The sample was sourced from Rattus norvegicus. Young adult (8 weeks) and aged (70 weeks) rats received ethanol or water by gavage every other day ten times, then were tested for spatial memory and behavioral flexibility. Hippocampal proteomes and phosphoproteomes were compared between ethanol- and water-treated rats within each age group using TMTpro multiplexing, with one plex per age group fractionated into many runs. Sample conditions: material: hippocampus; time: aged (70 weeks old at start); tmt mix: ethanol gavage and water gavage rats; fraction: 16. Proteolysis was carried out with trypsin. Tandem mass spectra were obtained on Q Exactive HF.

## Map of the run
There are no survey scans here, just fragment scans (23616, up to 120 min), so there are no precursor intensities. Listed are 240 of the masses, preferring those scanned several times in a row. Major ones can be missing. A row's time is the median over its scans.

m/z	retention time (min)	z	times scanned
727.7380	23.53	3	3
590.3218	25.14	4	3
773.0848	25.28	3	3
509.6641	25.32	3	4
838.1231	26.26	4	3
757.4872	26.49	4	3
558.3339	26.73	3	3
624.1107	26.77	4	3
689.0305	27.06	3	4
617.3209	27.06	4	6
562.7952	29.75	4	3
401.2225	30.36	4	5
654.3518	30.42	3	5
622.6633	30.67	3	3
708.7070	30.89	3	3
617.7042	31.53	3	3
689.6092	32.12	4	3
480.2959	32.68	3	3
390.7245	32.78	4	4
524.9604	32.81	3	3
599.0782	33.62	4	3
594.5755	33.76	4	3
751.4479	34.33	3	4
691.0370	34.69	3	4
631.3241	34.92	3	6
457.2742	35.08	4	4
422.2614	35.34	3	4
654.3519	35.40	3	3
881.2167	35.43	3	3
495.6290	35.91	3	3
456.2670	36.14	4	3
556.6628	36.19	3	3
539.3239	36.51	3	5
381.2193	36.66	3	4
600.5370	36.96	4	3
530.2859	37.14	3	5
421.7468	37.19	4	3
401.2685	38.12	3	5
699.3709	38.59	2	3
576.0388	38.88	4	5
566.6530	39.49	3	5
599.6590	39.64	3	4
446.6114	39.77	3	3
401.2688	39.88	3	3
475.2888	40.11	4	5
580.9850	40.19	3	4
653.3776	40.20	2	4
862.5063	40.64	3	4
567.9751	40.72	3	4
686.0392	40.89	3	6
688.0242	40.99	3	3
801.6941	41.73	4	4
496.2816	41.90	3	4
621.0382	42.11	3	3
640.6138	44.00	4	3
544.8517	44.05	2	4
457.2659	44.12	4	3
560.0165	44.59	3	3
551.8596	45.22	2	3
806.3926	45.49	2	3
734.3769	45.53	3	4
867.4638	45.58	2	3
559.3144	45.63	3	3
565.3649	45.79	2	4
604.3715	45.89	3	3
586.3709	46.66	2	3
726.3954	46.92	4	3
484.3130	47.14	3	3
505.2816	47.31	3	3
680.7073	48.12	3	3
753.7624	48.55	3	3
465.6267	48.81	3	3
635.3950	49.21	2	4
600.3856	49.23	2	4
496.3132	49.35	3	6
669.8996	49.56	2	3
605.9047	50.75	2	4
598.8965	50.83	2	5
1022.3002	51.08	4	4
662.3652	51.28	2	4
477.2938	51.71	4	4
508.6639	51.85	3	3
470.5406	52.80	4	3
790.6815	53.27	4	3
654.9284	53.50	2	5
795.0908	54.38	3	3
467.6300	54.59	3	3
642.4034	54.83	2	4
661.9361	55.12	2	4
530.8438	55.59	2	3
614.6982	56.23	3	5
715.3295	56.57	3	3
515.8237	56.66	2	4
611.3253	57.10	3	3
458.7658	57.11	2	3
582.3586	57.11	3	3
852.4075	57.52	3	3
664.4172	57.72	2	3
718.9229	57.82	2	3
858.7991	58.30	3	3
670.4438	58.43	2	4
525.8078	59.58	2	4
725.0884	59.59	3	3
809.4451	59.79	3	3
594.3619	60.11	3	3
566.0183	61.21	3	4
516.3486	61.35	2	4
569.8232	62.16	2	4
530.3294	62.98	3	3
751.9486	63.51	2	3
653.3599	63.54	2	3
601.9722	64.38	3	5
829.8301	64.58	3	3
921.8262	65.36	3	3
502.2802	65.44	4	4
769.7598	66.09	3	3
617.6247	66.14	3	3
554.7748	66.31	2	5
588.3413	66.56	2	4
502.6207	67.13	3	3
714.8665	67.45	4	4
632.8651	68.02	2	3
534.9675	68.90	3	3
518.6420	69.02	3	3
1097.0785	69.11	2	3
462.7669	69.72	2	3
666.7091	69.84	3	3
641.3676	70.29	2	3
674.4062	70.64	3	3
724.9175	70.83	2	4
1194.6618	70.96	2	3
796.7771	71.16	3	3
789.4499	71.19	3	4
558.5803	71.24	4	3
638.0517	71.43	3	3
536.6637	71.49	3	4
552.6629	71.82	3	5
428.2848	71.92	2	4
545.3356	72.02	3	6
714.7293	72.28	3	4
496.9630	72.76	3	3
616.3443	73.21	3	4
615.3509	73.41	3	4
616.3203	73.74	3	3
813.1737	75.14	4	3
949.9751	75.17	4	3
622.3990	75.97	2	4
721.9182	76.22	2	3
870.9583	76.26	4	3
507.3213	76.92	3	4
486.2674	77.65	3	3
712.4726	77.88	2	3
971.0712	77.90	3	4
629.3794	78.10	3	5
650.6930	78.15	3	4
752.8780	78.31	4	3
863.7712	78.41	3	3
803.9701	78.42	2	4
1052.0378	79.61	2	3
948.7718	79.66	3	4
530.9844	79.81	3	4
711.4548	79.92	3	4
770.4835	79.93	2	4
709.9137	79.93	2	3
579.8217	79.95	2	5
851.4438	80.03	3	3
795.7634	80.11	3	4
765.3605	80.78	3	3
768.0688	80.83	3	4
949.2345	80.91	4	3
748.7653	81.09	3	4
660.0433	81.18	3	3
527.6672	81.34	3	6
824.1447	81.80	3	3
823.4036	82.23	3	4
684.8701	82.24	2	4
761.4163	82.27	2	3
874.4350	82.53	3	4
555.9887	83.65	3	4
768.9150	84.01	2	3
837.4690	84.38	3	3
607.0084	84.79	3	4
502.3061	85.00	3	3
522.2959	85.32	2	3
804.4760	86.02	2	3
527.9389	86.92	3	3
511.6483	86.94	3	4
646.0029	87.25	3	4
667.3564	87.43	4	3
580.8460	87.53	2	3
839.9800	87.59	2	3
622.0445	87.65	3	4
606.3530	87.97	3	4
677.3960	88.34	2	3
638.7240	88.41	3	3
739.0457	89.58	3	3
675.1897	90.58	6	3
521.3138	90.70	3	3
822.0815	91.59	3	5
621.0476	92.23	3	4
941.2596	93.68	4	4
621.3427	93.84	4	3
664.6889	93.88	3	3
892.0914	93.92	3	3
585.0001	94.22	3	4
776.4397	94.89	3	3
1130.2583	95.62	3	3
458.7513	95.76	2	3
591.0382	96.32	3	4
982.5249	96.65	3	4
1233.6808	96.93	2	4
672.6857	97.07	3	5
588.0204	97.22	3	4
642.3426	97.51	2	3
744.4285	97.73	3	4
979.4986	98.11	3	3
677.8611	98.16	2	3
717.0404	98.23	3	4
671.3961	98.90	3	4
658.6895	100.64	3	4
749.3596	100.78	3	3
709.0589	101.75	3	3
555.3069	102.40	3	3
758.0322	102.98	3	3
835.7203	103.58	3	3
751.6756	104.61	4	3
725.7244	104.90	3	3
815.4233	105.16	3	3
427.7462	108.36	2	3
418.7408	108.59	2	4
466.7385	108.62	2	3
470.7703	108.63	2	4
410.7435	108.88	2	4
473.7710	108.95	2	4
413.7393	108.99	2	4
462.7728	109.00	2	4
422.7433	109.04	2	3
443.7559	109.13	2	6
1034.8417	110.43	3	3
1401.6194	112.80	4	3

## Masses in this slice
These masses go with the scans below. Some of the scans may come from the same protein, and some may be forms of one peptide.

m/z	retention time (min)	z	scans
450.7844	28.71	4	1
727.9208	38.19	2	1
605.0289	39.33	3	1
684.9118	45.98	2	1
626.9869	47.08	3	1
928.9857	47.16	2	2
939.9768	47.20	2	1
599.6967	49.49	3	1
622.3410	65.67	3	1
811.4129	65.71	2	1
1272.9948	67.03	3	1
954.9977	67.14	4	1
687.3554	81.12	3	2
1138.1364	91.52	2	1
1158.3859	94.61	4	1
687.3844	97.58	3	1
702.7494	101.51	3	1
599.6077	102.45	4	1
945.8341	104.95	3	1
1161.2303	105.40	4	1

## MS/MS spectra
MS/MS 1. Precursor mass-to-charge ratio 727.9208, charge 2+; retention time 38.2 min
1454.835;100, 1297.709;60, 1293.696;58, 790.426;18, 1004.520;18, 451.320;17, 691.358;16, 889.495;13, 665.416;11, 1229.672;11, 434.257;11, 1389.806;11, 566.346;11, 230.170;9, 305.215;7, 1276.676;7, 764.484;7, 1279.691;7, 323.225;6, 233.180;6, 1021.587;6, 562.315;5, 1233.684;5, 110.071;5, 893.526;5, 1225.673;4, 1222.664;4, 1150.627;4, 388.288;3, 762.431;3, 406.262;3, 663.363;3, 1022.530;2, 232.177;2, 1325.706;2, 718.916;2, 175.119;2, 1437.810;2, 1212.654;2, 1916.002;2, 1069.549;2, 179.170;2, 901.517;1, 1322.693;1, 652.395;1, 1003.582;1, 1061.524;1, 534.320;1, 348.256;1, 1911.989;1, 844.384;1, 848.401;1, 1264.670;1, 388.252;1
Ions assigned:
451.320	y1
566.346	y2
665.416	y3
764.484	y4
893.526	y5
1021.587	y6
434.257	b1
562.315	b2
691.358	b3
790.426	b4
889.495	b5
1004.520	b6
1003.582	y6-H2O
406.262	a1
534.320	a2
663.363	a3
762.431	a4
718.916	p-H2O(2+)
1454.835	p
305.215	tag ion
Leading candidate: [TMTpro]-EQEVVDK[TMTpro], secure, 99%
From: Protein S100-B (S100b, P04631)

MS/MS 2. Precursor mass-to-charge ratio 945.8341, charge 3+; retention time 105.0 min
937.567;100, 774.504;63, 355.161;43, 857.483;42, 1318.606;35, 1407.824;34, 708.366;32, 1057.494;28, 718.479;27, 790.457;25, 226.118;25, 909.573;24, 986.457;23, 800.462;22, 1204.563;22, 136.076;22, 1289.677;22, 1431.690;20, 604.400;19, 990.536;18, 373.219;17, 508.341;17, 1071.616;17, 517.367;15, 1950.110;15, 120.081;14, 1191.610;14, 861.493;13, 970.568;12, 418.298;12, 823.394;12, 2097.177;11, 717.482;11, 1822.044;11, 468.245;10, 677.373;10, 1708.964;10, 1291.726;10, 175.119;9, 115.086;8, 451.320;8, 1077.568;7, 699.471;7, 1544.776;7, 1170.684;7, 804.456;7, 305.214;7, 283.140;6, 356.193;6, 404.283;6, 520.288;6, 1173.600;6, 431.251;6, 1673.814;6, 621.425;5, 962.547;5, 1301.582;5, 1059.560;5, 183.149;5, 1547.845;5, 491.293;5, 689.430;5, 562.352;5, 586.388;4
Ions assigned:
175.119	y1
373.219	y3
520.288	y4
708.366	y6
823.394	y7
986.457	y8
1057.494	y9
1204.563	y10
1318.606	y11
1431.690	y12
1544.776	y13
1673.814	y14
418.298	b1
517.367	b2
604.400	b3
717.482	b4
774.504	b5
937.567	b6
1291.726	b9
356.193	y3-NH3
1301.582	y11-NH3
586.388	b3-H2O
699.471	b4-H2O
909.573	a6
226.118	int(PQ)
355.161	int(PQE)
468.245	int(PQEL)
120.081	immonium F
136.076	immonium Y
305.214	tag ion
Leading candidate: [TMTpro]-LVSIGYPQELLNFAYDSTFPTR, secure, 99%
From: Cytosolic purine 5'-nucleotidase (Nt5c2, D3ZMY7)

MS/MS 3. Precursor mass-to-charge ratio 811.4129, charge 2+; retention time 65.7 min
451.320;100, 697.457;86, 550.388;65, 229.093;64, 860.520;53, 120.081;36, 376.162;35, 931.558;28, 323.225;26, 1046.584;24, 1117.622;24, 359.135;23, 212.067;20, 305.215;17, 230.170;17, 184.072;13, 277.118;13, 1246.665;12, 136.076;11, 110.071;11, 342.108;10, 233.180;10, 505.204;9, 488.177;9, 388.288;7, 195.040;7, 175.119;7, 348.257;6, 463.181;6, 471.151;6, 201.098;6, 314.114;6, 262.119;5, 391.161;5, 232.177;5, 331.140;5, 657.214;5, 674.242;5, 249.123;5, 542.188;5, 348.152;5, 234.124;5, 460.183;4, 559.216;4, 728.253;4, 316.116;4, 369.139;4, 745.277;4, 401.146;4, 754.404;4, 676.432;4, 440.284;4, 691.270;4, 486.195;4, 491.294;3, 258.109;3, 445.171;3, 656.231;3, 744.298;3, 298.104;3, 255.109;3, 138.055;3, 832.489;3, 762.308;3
Ions assigned:
451.320	y1
550.388	y2
697.457	y3
860.520	y4
931.558	y5
1046.584	y6
1117.622	y7
1246.665	y8
229.093	b2
376.162	b3
505.204	b4
691.270	b6
762.308	b7
212.067	b2-NH3
359.135	b3-NH3
488.177	b4-NH3
559.216	b5-NH3
674.242	b6-NH3
744.298	b7-H2O
745.277	b7-NH3
201.098	a2
234.124	int(NF-CO)
249.123	int(FE-CO)
258.109	int(ADA)
262.119	int(NF)
277.118	int(FE)
298.104	int(EAD-H2O)
316.116	int(EAD)
391.161	int(NFE)
463.181	int(FEAD)
120.081	immonium F
136.076	immonium Y
305.215	tag ion
Leading candidate: NNFEADAYFVK[TMTpro], secure, 99%
From: T-cell immunomodulatory protein (Itfg1, Q8R4E1)

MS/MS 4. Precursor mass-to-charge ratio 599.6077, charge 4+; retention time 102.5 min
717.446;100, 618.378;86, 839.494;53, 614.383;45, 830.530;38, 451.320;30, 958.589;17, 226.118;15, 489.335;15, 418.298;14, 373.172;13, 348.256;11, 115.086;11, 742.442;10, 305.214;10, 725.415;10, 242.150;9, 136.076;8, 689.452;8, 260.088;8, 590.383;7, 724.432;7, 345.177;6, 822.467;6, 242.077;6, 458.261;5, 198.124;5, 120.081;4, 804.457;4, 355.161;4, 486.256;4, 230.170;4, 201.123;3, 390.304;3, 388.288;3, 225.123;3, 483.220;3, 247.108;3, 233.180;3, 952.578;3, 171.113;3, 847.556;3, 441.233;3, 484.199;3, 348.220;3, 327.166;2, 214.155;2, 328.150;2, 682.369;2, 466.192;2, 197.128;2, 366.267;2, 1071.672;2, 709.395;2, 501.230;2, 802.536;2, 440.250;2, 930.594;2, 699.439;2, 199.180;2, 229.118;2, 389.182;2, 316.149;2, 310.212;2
Ions assigned:
451.320	y1
614.383	y2
742.442	y3
839.494	y4
952.578	y5
418.298	b1
489.335	b2
618.378	b3
717.446	b4
830.530	b5
958.589	b6
1071.672	b7
724.432	y3-H2O
725.415	y3-NH3
822.467	y4-NH3
699.439	b4-H2O
390.304	a1
590.383	a3
689.452	a4
802.536	a5
930.594	a6
171.113	int(LG)
198.124	int(PQ-CO)
201.123	int(EV-CO)
214.155	int(LQ-CO)
226.118	int(PQ)
229.118	int(EV)
242.077	int(GSD-H2O)
242.150	int(LQ)
260.088	int(GSD)
316.149	int(SDI)
373.172	int(LGSD)
389.182	int(PQY)
136.076	immonium Y
305.214	tag ion
Leading candidate: [TMTpro]-LAEVLQLGSDILPQYK[TMTpro], secure, 99%
From: Voltage-gated delayed rectifier potassium channel KCNH1 (Kcnh1, Q63472) (or a close relative)

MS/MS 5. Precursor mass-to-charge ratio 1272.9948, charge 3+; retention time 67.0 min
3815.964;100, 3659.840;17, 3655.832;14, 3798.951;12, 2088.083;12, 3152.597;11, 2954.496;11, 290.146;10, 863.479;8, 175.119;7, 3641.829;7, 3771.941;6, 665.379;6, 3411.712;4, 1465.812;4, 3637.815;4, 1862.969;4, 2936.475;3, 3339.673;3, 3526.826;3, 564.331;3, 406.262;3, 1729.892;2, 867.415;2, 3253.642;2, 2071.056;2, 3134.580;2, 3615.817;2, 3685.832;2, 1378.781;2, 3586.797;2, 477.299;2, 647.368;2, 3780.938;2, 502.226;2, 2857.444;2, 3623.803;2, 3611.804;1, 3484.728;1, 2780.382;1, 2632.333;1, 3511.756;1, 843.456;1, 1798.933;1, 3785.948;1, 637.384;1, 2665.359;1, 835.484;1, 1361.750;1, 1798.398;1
Ions assigned:
175.119	y1
290.146	y2
502.226	y4
1378.781	y12
1465.812	y13
1862.969	y17
2088.083	y19
2632.333	y25
2857.444	y27
2954.496	y28
3152.597	y30
3253.642	y31
3411.712	y33
406.262	b1
477.299	b2
564.331	b3
665.379	b4
863.479	b6
1729.892	b15
1361.750	y12-NH3
2071.056	y19-NH3
2936.475	y28-H2O
3134.580	y30-H2O
647.368	b4-H2O
637.384	a4
835.484	a6
Leading candidate: [TMTpro]-TASTPTPPQTGGSLEPQPNGESPQVAVIIRPDDR, probable, 90%
From: Eukaryotic translation initiation factor 4 gamma 1 (Eif4g1, D3ZU13)

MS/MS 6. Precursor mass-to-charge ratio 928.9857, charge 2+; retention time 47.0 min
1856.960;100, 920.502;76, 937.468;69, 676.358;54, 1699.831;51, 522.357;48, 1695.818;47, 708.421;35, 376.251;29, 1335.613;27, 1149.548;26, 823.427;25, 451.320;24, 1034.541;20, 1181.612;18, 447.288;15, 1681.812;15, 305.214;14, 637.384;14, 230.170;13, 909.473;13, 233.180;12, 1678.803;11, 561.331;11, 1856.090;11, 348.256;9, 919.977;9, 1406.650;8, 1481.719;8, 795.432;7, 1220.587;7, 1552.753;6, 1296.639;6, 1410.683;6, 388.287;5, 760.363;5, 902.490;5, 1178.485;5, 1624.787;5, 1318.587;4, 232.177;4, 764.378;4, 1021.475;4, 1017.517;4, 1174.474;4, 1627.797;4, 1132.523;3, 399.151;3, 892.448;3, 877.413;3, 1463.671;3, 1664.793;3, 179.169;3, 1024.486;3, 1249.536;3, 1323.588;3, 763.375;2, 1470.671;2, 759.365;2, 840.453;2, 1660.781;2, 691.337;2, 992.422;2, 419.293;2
Ions assigned:
451.320	y1
522.357	y2
637.384	y3
708.421	y4
920.502	y6
1181.612	y8
1296.639	y9
1410.683	y10
1481.719	y11
376.251	b1
447.288	b2
561.331	b3
676.358	b4
823.427	b5
937.468	b6
1149.548	b8
1220.587	b9
1335.613	b10
1406.650	b11
902.490	y6-H2O
1017.517	y7-NH3
1132.523	b8-NH3
1318.587	b10-NH3
348.256	a1
419.293	a2
795.432	a5
909.473	a6
919.977	p-H2O(2+)
1856.960	p
399.151	int(PDAD)
305.214	tag ion
Leading candidate: [TMTpro]-AANDFNPDADAK[TMTpro], secure, 99%
From: Annexin A6 (Anxa6, P48037)

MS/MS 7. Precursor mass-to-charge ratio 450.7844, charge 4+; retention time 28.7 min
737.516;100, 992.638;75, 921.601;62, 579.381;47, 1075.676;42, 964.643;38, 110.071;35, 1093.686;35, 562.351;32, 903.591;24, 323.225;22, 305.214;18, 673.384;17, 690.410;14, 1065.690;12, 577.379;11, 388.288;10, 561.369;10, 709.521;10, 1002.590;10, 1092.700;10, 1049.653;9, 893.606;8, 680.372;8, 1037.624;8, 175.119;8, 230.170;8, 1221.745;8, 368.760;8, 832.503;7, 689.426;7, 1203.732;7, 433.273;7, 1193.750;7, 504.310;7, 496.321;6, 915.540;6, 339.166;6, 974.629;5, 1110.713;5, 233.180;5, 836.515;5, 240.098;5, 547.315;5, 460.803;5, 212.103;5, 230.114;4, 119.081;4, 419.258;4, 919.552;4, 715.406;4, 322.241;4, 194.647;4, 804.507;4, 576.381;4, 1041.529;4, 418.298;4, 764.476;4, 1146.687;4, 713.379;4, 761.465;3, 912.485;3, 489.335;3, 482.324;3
Ions assigned:
579.381	y2
737.516	b1
921.601	b3
992.638	b4
1093.686	b5
1221.745	b6
561.369	y2-H2O
562.351	y2-NH3
689.426	y3-H2O
690.410	y3-NH3
903.591	b3-H2O
974.629	b4-H2O
1075.676	b5-H2O
1203.732	b6-H2O
709.521	a1
893.606	a3
964.643	a4
1065.690	a5
1193.750	a6
212.103	int(TQ-H2O)
230.114	int(TQ)
305.214	tag ion
Leading candidate: [TMTpro]-K[TMTpro]PSATQQK[TMTpro], secure, 98%
From: E2 ubiquitin-conjugating enzyme (Ube2e3, F7F5A1)

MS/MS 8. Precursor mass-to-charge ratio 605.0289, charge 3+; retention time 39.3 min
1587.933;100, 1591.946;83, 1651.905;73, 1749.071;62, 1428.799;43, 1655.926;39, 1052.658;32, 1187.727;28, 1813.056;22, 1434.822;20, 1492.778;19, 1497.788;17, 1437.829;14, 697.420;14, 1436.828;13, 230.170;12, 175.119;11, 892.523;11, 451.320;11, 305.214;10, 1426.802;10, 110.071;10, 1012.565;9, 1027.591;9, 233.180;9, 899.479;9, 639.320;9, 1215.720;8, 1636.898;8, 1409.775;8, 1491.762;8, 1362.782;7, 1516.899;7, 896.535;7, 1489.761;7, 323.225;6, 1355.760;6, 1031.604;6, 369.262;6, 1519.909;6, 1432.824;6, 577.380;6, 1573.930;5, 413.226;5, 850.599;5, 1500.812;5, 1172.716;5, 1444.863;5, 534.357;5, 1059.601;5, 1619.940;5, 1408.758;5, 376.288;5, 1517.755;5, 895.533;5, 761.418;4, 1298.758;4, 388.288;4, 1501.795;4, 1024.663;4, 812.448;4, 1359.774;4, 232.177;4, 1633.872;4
Ions assigned:
451.320	y1
761.418	y3
369.262	b1(2+)
850.599	b2
1052.658	b4
1215.720	b5
534.357	y2-CH4SO
697.420	y3-CH4SO
812.448	y4-CH4SO
899.479	y5-CH4SO
1012.565	y6-CH4SO
1298.758	b6-CH4SO
1024.663	a4
1187.727	a5
305.214	tag ion
Leading candidate: [TMTpro]-K[TMTpro]ISDYM[Oxidation]K[TMTpro], probable, 90%
From: Glutathione S-transferase Mu 7 (Gstm7, P08009) (or a close relative)

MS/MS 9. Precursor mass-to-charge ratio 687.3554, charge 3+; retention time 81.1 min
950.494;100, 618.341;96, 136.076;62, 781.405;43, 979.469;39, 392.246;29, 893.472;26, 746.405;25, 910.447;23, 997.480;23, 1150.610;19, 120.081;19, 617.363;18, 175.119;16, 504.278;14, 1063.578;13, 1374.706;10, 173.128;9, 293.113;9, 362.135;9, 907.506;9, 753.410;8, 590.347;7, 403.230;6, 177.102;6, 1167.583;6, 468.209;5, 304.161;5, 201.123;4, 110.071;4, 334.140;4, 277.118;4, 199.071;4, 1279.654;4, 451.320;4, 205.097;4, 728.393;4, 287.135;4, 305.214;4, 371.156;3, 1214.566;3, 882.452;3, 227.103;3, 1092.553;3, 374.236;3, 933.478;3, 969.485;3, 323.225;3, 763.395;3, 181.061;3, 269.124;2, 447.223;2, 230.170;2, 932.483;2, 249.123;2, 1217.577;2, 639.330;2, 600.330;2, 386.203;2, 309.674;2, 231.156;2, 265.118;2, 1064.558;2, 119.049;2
Ions assigned:
175.119	y1
304.161	y2
403.230	y3
504.278	y4
617.363	y5
746.405	y6
893.472	y7
950.494	y8
1063.578	y9
1150.610	y10
1279.654	y11
392.246	b1
618.341	b3
781.405	b4
910.447	b5
997.480	b6
1167.583	b8
287.135	y2-NH3
386.203	y3-NH3
728.393	y6-H2O
932.483	y8-H2O
600.330	b3-H2O
763.395	b4-H2O
979.469	b6-H2O
1092.553	b7-H2O
590.347	a3
753.410	a4
882.452	a5
969.485	a6
173.128	int(SL-CO)
177.102	int(GF-CO)
201.123	int(SL)
205.097	int(GF)
227.103	int(PE)
249.123	int(FE-CO)
265.118	int(EY-CO)
277.118	int(FE)
293.113	int(EY)
334.140	int(GFE)
447.223	int(LGFE)
120.081	immonium F
136.076	immonium Y
305.214	tag ion
Leading candidate: [TMTpro]-SPEYESLGFELTVER, secure, 99%
From: Cytosolic purine 5'-nucleotidase (Nt5c2, D3ZMY7)

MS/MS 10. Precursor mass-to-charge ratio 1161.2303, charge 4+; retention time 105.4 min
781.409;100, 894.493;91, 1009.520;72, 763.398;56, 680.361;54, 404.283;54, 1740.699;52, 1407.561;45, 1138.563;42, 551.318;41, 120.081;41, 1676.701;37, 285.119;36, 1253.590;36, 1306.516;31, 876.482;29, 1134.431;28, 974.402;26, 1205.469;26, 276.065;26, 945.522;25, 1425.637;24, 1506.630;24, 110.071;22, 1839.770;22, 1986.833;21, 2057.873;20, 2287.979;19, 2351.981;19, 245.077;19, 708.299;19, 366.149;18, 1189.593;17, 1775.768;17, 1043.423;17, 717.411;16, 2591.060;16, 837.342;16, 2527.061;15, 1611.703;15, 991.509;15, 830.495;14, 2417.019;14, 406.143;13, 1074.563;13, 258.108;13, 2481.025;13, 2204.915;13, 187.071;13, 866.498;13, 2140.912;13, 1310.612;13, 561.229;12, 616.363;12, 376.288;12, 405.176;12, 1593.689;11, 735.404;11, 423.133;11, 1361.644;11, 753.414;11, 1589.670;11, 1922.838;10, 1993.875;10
Ions assigned:
285.119	y2
561.229	y4
708.299	y5
837.342	y6
974.402	y7
1134.431	y8
1205.469	y9
1306.516	y10
1407.561	y11
1506.630	y12
2204.915	y18
2351.981	y19
2481.025	y20
404.283	b1
551.318	b2
680.361	b3
781.409	b4
894.493	b5
1009.520	b6
1138.563	b7
1253.590	b8
1310.612	b9
1425.637	b10
1611.703	b12
2591.060	y21-H2O
616.363	b3-CH4SO
717.411	b4-CH4SO
763.398	b4-H2O
830.495	b5-CH4SO
876.482	b5-H2O
945.522	b6-CH4SO
991.509	b6-H2O
1074.563	b7-CH4SO
1189.593	b8-CH4SO
1361.644	b10-CH4SO
1593.689	b12-H2O
376.288	a1
753.414	a4
866.498	a5
187.071	int(GE)
245.077	int(DE)
258.108	int(QE)
276.065	int(C[Carbamidomethyl]D)
405.176	int(FQE)
423.133	int(C[Carbamidomethyl]DF)
110.071	immonium H
120.081	immonium F
Leading candidate: [TMTpro]-VM[Oxidation]ETLDEDGDGEC[Carbamidomethyl]DFQEFMAFVSM[Dioxidation]VTTAC[Carbamidomethyl]HEFFEHE, uncertain, 50%; else [TMTpro]-VM[Oxidation]ETLDEDGDGEC[Carbamidomethyl]DFQEFM[Dioxidation]AFVSMVTTAC[Carbamidomethyl]HEFFEHE, outside chance, 35%; else other, outside chance, 15%
The peaks do not settle the modification site.
From: Protein S100-B (S100b, P04631)

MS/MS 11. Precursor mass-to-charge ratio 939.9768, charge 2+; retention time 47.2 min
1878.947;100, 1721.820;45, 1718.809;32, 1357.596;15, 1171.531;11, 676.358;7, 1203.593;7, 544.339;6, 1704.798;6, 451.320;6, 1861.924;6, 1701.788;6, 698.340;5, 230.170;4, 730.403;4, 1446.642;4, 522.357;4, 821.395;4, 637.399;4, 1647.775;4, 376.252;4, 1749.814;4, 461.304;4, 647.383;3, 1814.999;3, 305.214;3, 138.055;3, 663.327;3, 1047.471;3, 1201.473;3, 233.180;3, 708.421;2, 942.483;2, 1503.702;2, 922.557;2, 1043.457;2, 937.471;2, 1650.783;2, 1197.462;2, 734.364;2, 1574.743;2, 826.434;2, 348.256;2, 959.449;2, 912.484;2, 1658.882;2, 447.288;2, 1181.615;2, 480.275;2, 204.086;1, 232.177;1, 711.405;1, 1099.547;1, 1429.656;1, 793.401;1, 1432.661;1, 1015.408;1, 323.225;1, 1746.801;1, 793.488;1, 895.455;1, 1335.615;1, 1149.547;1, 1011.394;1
Against scan 6, the neutral mass is about 21.98 Da heavier. The peaks in common include that scan's b1, b2, b4, b6, y1, y2 and y4. Moved by the same mass: scan 6's b8 to 1171.531, b10 to 1357.596, y6 to 942.483, y8 to 1203.593, y10 to 1432.661.
Ions assigned:
451.320	y1
522.357	y2
708.421	y4
942.483	y6
1203.593	y8
1432.661	y10
1503.702	y11
376.252	b1
447.288	b2
676.358	b4
937.471	b6
1171.531	b8
1357.596	b10
348.256	a1
1878.947	p
305.214	tag ion
Leading candidate: [TMTpro]-AANDFNPDADAK[TMTpro] with a sodium ion in place of a proton (+21.982 Da); the site is not settled, probable, 90%
From: Annexin A6 (Anxa6, P48037)

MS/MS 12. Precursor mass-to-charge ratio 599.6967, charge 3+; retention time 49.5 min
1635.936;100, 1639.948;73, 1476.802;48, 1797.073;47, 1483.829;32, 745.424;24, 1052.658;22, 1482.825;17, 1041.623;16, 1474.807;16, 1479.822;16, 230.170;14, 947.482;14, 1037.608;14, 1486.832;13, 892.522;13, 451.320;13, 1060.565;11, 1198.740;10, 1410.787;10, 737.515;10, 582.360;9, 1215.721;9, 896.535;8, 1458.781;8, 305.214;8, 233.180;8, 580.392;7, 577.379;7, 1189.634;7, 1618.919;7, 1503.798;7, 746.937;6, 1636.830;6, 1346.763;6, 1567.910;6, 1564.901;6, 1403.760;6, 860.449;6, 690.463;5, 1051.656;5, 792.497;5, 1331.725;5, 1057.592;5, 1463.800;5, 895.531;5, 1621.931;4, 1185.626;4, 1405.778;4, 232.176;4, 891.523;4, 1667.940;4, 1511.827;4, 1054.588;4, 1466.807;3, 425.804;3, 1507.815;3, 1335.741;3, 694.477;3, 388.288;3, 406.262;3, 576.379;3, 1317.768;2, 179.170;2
Compared with scan 8, this peptide measures about 16.00 Da lighter. The peaks in common include that scan's b4, b5 and y1. Shifted by that mass: scan 8's y3 to 745.424.
Ions assigned:
451.320	y1
582.360	y2
745.424	y3
860.449	y4
947.482	y5
1060.565	y6
737.515	b1
425.804	b2(2+)
1052.658	b4
1215.721	b5
1346.763	b6
1797.073	p
305.214	tag ion
Leading candidate: [TMTpro]-K[TMTpro]ISDYMK[TMTpro], secure, 99%
From: Glutathione S-transferase Mu 7 (Gstm7, P08009) (or a close relative)

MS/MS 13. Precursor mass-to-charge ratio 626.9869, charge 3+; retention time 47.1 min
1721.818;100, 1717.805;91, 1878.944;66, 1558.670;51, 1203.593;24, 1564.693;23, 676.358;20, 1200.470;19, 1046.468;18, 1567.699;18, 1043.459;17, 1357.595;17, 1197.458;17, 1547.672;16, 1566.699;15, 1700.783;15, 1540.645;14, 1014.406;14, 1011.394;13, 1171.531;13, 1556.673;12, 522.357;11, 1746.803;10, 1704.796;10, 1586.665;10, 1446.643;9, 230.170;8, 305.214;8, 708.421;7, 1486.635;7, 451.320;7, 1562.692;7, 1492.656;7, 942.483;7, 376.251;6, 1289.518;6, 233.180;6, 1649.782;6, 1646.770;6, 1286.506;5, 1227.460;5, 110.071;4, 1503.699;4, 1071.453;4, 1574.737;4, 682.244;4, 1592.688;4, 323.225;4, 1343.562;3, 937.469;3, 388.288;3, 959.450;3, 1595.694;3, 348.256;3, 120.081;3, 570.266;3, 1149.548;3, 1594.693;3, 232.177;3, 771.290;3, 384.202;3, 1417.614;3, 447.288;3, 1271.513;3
Same neutral mass as scan 11, in a different charge state and at about the same time. Shared peaks include scan 11's b8, b10, y1, y2, y4, y6, y8 and y11.
Ions assigned:
451.320	y1
522.357	y2
708.421	y4
942.483	y6
1203.593	y8
1503.699	y11
376.251	b1
447.288	b2
676.358	b4
937.469	b6
1171.531	b8
1357.595	b10
348.256	a1
1878.944	p
120.081	immonium F
305.214	tag ion
Leading candidate: [TMTpro]-AANDFNPDADAK[TMTpro], carrying a sodium ion in place of a proton (+21.982 Da) at an undetermined site, probable, 90%
From: Annexin A6 (Anxa6, P48037)

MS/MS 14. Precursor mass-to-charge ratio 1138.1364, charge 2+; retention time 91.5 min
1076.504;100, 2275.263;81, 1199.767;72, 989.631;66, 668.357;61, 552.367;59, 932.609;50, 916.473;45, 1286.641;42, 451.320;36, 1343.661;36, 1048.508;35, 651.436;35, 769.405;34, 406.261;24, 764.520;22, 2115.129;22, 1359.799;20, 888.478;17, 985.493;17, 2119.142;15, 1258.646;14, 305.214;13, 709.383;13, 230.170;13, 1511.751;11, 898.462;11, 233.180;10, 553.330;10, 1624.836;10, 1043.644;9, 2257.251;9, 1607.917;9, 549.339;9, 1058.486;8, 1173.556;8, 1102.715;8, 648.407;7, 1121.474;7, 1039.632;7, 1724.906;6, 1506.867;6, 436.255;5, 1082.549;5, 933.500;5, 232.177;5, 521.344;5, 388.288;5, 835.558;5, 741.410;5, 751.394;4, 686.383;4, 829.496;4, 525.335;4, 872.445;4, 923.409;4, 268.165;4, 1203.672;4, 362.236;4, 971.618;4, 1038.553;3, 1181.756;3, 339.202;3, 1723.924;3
Ions assigned:
451.320	y1
552.367	y2
651.436	y3
764.520	y4
835.558	y5
932.609	y6
989.631	y7
1102.715	y8
1199.767	y9
1359.799	y10
1506.867	y11
1607.917	y12
406.261	b1
553.330	b2
668.357	b3
769.405	b4
916.473	b5
1076.504	b6
1173.556	b7
1286.641	b8
1343.661	b9
1511.751	b11
1624.836	b12
971.618	y7-H2O
1181.756	y9-H2O
751.394	b4-H2O
898.462	b5-H2O
1058.486	b6-H2O
525.335	a2
741.410	a4
888.478	a5
1048.508	a6
1258.646	a8
2275.263	p
268.165	int(PLG)
339.202	int(LGPA)
436.255	int(PLGPA)
549.339	int(PLGPAL)
305.214	tag ion
Leading candidate: [TMTpro]-TFDTFC[Carbamidomethyl]PLGPALVTK[TMTpro], secure, 99%
From: Oxaloacetate tautomerase Fahd2a, mitochondrial (Fahd2a, B2RYW9)

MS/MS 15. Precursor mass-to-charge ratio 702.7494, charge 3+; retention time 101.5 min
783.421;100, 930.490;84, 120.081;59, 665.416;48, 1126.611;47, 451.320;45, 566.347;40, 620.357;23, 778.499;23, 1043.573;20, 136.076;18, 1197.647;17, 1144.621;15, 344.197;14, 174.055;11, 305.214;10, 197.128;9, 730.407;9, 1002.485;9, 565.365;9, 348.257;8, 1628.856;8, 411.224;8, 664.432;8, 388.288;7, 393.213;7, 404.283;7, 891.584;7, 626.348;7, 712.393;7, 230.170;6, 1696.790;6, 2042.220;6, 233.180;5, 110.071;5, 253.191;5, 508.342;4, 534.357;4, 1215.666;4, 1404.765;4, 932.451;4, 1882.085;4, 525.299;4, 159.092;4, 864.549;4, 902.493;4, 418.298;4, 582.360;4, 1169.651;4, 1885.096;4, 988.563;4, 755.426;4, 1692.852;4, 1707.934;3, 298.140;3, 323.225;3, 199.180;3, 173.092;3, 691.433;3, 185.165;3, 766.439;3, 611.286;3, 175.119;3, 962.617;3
Ions assigned:
451.320	y1
566.347	y2
665.416	y3
778.499	y4
891.584	y5
962.617	y6
404.283	b1
620.357	b3
783.421	b4
930.490	b5
1043.573	b6
1144.621	b7
1215.666	b8
1126.611	b7-H2O
1197.647	b8-H2O
755.426	a4
902.493	a5
173.092	int(TA)
120.081	immonium F
136.076	immonium Y
305.214	tag ion
Leading candidate: [TMTpro]-VSEYFLTALIVDK[TMTpro], secure, 99%
From: Cadherin-5 (Cdh5, F1M7E5)

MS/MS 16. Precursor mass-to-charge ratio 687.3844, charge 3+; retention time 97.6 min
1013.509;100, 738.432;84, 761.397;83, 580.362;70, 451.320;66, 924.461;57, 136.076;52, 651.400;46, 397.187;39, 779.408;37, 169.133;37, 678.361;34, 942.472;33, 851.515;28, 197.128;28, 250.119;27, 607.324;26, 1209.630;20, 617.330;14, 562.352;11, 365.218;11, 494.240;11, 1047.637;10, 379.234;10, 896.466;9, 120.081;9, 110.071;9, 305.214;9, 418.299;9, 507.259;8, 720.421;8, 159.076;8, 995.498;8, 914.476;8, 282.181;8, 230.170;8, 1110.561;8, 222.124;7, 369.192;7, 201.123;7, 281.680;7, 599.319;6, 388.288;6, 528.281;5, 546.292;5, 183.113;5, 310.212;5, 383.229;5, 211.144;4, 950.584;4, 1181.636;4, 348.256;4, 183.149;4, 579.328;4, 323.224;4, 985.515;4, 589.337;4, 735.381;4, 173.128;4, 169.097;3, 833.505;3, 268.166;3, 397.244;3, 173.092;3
Ions assigned: no assignments
Leading candidate: unidentified

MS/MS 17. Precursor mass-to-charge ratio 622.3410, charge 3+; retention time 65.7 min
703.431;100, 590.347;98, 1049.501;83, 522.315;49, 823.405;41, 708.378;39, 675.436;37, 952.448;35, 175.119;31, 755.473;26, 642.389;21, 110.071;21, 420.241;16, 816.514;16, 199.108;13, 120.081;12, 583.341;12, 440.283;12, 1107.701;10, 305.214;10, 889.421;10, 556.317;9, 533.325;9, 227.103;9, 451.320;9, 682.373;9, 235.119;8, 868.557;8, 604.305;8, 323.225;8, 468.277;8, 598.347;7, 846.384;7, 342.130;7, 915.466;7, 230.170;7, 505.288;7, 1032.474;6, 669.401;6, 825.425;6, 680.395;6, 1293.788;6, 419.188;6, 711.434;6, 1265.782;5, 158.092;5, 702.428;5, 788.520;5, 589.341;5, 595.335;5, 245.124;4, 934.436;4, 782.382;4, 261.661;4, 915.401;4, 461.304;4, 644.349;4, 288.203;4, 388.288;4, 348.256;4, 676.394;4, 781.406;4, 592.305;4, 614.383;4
Ions assigned:
175.119	y1
288.203	y2
522.315	y4
261.661	y4(2+)
708.378	y6
823.405	y7
952.448	y8
1049.501	y9
420.241	b1
533.325	b2
590.347	b3
703.431	b4
816.514	b5
158.092	y1-NH3
505.288	y4-NH3
934.436	y8-H2O
1032.474	y9-NH3
675.436	a4
788.520	a5
199.108	int(PE-CO)
227.103	int(PE)
235.119	int(PH)
342.130	int(PED)
110.071	immonium H
305.214	tag ion
Leading candidate: [TMTpro]-DLGLLPEDGEPHLR, secure, 99%
From: KIAA0319 like (Kiaa0319l, A0A8I6APE1)

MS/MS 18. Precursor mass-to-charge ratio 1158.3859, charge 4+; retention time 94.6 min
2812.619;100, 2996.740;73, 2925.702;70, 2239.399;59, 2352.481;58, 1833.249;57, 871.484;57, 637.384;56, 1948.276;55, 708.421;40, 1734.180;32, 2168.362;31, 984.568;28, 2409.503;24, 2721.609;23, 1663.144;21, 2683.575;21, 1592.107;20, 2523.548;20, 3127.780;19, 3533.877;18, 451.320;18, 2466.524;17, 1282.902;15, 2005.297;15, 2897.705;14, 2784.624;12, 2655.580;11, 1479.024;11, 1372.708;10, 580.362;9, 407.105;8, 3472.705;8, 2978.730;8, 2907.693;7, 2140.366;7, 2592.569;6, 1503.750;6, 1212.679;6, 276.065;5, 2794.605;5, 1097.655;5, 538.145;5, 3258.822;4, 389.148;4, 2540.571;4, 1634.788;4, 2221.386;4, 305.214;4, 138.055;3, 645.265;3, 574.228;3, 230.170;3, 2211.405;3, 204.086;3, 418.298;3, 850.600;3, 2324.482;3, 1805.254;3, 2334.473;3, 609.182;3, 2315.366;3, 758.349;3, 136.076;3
Ions assigned:
451.320	y1
580.362	y2
637.384	y3
708.421	y4
871.484	y5
984.568	y6
1097.655	y7
1212.679	y8
1372.708	y9
1503.750	y10
1634.788	y11
418.298	b1
850.600	b2
1282.902	b3
1479.024	b5
1592.107	b6
1663.144	b7
1734.180	b8
1833.249	b9
1948.276	b10
2005.297	b11
2168.362	b12
2239.399	b13
2352.481	b14
2409.503	b15
2466.524	b16
2523.548	b17
2683.575	b18
2812.619	b19
2925.702	b20
2996.740	b21
3127.780	b22
3258.822	b23
3533.877	b25
2221.386	b13-H2O
2334.473	b14-H2O
2794.605	b19-H2O
2907.693	b20-H2O
2978.730	b21-H2O
1805.254	a9
2140.366	a12
2211.405	a13
2324.482	a14
2655.580	a18
2784.624	a19
2897.705	a20
276.065	int(C[Carbamidomethyl]D)
389.148	int(C[Carbamidomethyl]DI)
407.105	int(MC[Carbamidomethyl]D)
538.145	int(MMC[Carbamidomethyl]D)
136.076	immonium Y
305.214	tag ion
Leading candidate: [TMTpro]-IK[TMTpro]K[TMTpro]PVIAAVN[Deamidated]GYALGGGC[Carbamidomethyl]ELAMMC[Carbamidomethyl]DIIYAGEK[TMTpro], secure, 98%
From: Enoyl-CoA hydratase, mitochondrial (Echs1, P14604)

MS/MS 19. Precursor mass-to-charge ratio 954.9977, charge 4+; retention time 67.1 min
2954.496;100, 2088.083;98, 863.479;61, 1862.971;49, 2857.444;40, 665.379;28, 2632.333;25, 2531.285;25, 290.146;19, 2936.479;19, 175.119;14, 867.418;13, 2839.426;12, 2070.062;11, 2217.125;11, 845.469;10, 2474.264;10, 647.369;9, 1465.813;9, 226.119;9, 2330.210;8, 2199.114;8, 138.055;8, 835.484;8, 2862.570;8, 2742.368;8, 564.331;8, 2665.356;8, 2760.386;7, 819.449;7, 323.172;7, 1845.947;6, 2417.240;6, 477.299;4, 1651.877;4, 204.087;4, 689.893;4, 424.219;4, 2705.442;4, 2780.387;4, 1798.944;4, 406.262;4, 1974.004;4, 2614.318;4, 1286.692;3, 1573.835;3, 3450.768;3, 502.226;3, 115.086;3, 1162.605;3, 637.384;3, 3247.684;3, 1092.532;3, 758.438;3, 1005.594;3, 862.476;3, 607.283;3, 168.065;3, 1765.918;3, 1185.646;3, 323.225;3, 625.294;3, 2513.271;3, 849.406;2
Same neutral mass as scan 5, at another charge and at about the same time. The peaks in common include scan 5's y2, y4, y13, y17, y19, y25, y27 and y28.
Ions assigned:
175.119	y1
290.146	y2
502.226	y4
689.893	y12(2+)
1465.813	y13
1651.877	y15
1765.918	y16
1862.971	y17
2088.083	y19
2217.125	y20
2330.210	y21
2417.240	y22
2474.264	y23
2531.285	y24
2632.333	y25
2760.386	y26
2857.444	y27
2954.496	y28
406.262	b1
477.299	b2
564.331	b3
665.379	b4
863.479	b6
1185.646	b9
1286.692	b10
1845.947	y17-NH3
1974.004	y18-NH3
2070.062	y19-H2O
2199.114	y20-H2O
2513.271	y24-H2O
2614.318	y25-H2O
2742.368	y26-H2O
2839.426	y27-H2O
2936.479	y28-H2O
647.369	b4-H2O
845.469	b6-H2O
637.384	a4
835.484	a6
226.119	int(PQ)
323.172	int(PPQ)
424.219	int(TPPQ)
Leading candidate: [TMTpro]-TASTPTPPQTGGSLEPQPNGESPQVAVIIRPDDR, secure, 99%
From: Eukaryotic translation initiation factor 4 gamma 1 (Eif4g1, D3ZU13)

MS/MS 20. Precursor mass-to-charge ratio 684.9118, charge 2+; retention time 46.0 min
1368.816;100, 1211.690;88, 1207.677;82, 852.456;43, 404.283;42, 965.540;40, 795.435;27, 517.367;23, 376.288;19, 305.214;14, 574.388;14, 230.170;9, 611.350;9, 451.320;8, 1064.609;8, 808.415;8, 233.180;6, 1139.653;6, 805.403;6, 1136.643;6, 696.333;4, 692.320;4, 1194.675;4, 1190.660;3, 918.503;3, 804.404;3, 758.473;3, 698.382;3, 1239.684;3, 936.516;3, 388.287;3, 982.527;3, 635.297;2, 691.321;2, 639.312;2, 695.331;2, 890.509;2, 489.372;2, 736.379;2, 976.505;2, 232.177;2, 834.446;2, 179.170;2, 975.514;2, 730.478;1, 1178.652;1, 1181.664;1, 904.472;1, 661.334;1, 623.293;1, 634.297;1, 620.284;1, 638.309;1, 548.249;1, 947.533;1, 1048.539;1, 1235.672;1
Ions assigned:
451.320	y1
611.350	y2
698.382	y3
795.435	y4
852.456	y5
965.540	y6
404.283	b1
517.367	b2
574.388	b3
758.473	b5
918.503	b6
834.446	y5-H2O
947.533	y6-H2O
376.288	a1
489.372	a2
730.478	a5
890.509	a6
1368.816	p
305.214	tag ion
Leading candidate: [TMTpro]-VLGPSC[Carbamidomethyl]K[TMTpro], secure, 99%
From: Gamma-adducin (Add3, Q62847)

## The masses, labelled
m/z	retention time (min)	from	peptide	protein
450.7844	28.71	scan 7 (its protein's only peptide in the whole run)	[TMTpro]-K[TMTpro]PSATQQK[TMTpro]	Ube2e3 (rests on one peptide)
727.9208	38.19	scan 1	[TMTpro]-EQEVVDK[TMTpro]	S100b
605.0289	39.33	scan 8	[TMTpro]-K[TMTpro]ISDYM[Oxidation]K[TMTpro]	Gstm7 (or a close relative)
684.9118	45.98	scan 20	[TMTpro]-VLGPSC[Carbamidomethyl]K[TMTpro]	Add3
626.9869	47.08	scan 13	[TMTpro]-AANDFNPDADAK[TMTpro] + a sodium ion in place of a proton (+21.982 Da) (site open)	Anxa6
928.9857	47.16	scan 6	[TMTpro]-AANDFNPDADAK[TMTpro]	Anxa6
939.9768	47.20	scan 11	[TMTpro]-AANDFNPDADAK[TMTpro] with a sodium ion in place of a proton (+21.982 Da) (unlocalised)	Anxa6
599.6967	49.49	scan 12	[TMTpro]-K[TMTpro]ISDYMK[TMTpro]	Gstm7 (or a close relative)
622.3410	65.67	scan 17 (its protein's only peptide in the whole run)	[TMTpro]-DLGLLPEDGEPHLR	KIAA0319 like (A0A8I6APE1) (rests on one peptide)
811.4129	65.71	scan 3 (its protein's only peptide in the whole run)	NNFEADAYFVK[TMTpro]	Itfg1 (rests on one peptide)
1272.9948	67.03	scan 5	[TMTpro]-TASTPTPPQTGGSLEPQPNGESPQVAVIIRPDDR	Eif4g1
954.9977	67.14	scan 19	[TMTpro]-TASTPTPPQTGGSLEPQPNGESPQVAVIIRPDDR	Eif4g1
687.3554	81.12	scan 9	[TMTpro]-SPEYESLGFELTVER	Nt5c2
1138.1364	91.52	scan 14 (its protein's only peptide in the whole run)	[TMTpro]-TFDTFC[Carbamidomethyl]PLGPALVTK[TMTpro]	Fahd2a (rests on one peptide)
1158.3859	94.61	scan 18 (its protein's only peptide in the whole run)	[TMTpro]-IK[TMTpro]K[TMTpro]PVIAAVN[Deamidated]GYALGGGC[Carbamidomethyl]ELAMMC[Carbamidomethyl]DIIYAGEK[TMTpro]	Echs1 (rests on one peptide)
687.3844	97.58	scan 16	not assigned	-
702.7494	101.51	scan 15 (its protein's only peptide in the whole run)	[TMTpro]-VSEYFLTALIVDK[TMTpro]	Cdh5 (rests on one peptide)
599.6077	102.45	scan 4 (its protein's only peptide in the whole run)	[TMTpro]-LAEVLQLGSDILPQYK[TMTpro]	Kcnh1 (or a close relative) (rests on one peptide)
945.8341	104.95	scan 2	[TMTpro]-LVSIGYPQELLNFAYDSTFPTR	Nt5c2
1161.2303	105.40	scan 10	[TMTpro]-VM[Oxidation]ETLDEDGDGEC[Carbamidomethyl]DFQEFMAFVSM[Dioxidation]VTTAC[Carbamidomethyl]HEFFEHE (site uncertain)	S100b

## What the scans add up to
- Scans 1 and 10: 2 peptides of Protein S100-B (S100b, P04631). These scans cover residues 50-92 of its 92 residues.
- Scans 2 and 9: 2 peptides of Cytosolic purine 5'-nucleotidase (Nt5c2, D3ZMY7). These scans cover residues 62-98 of its 560 residues.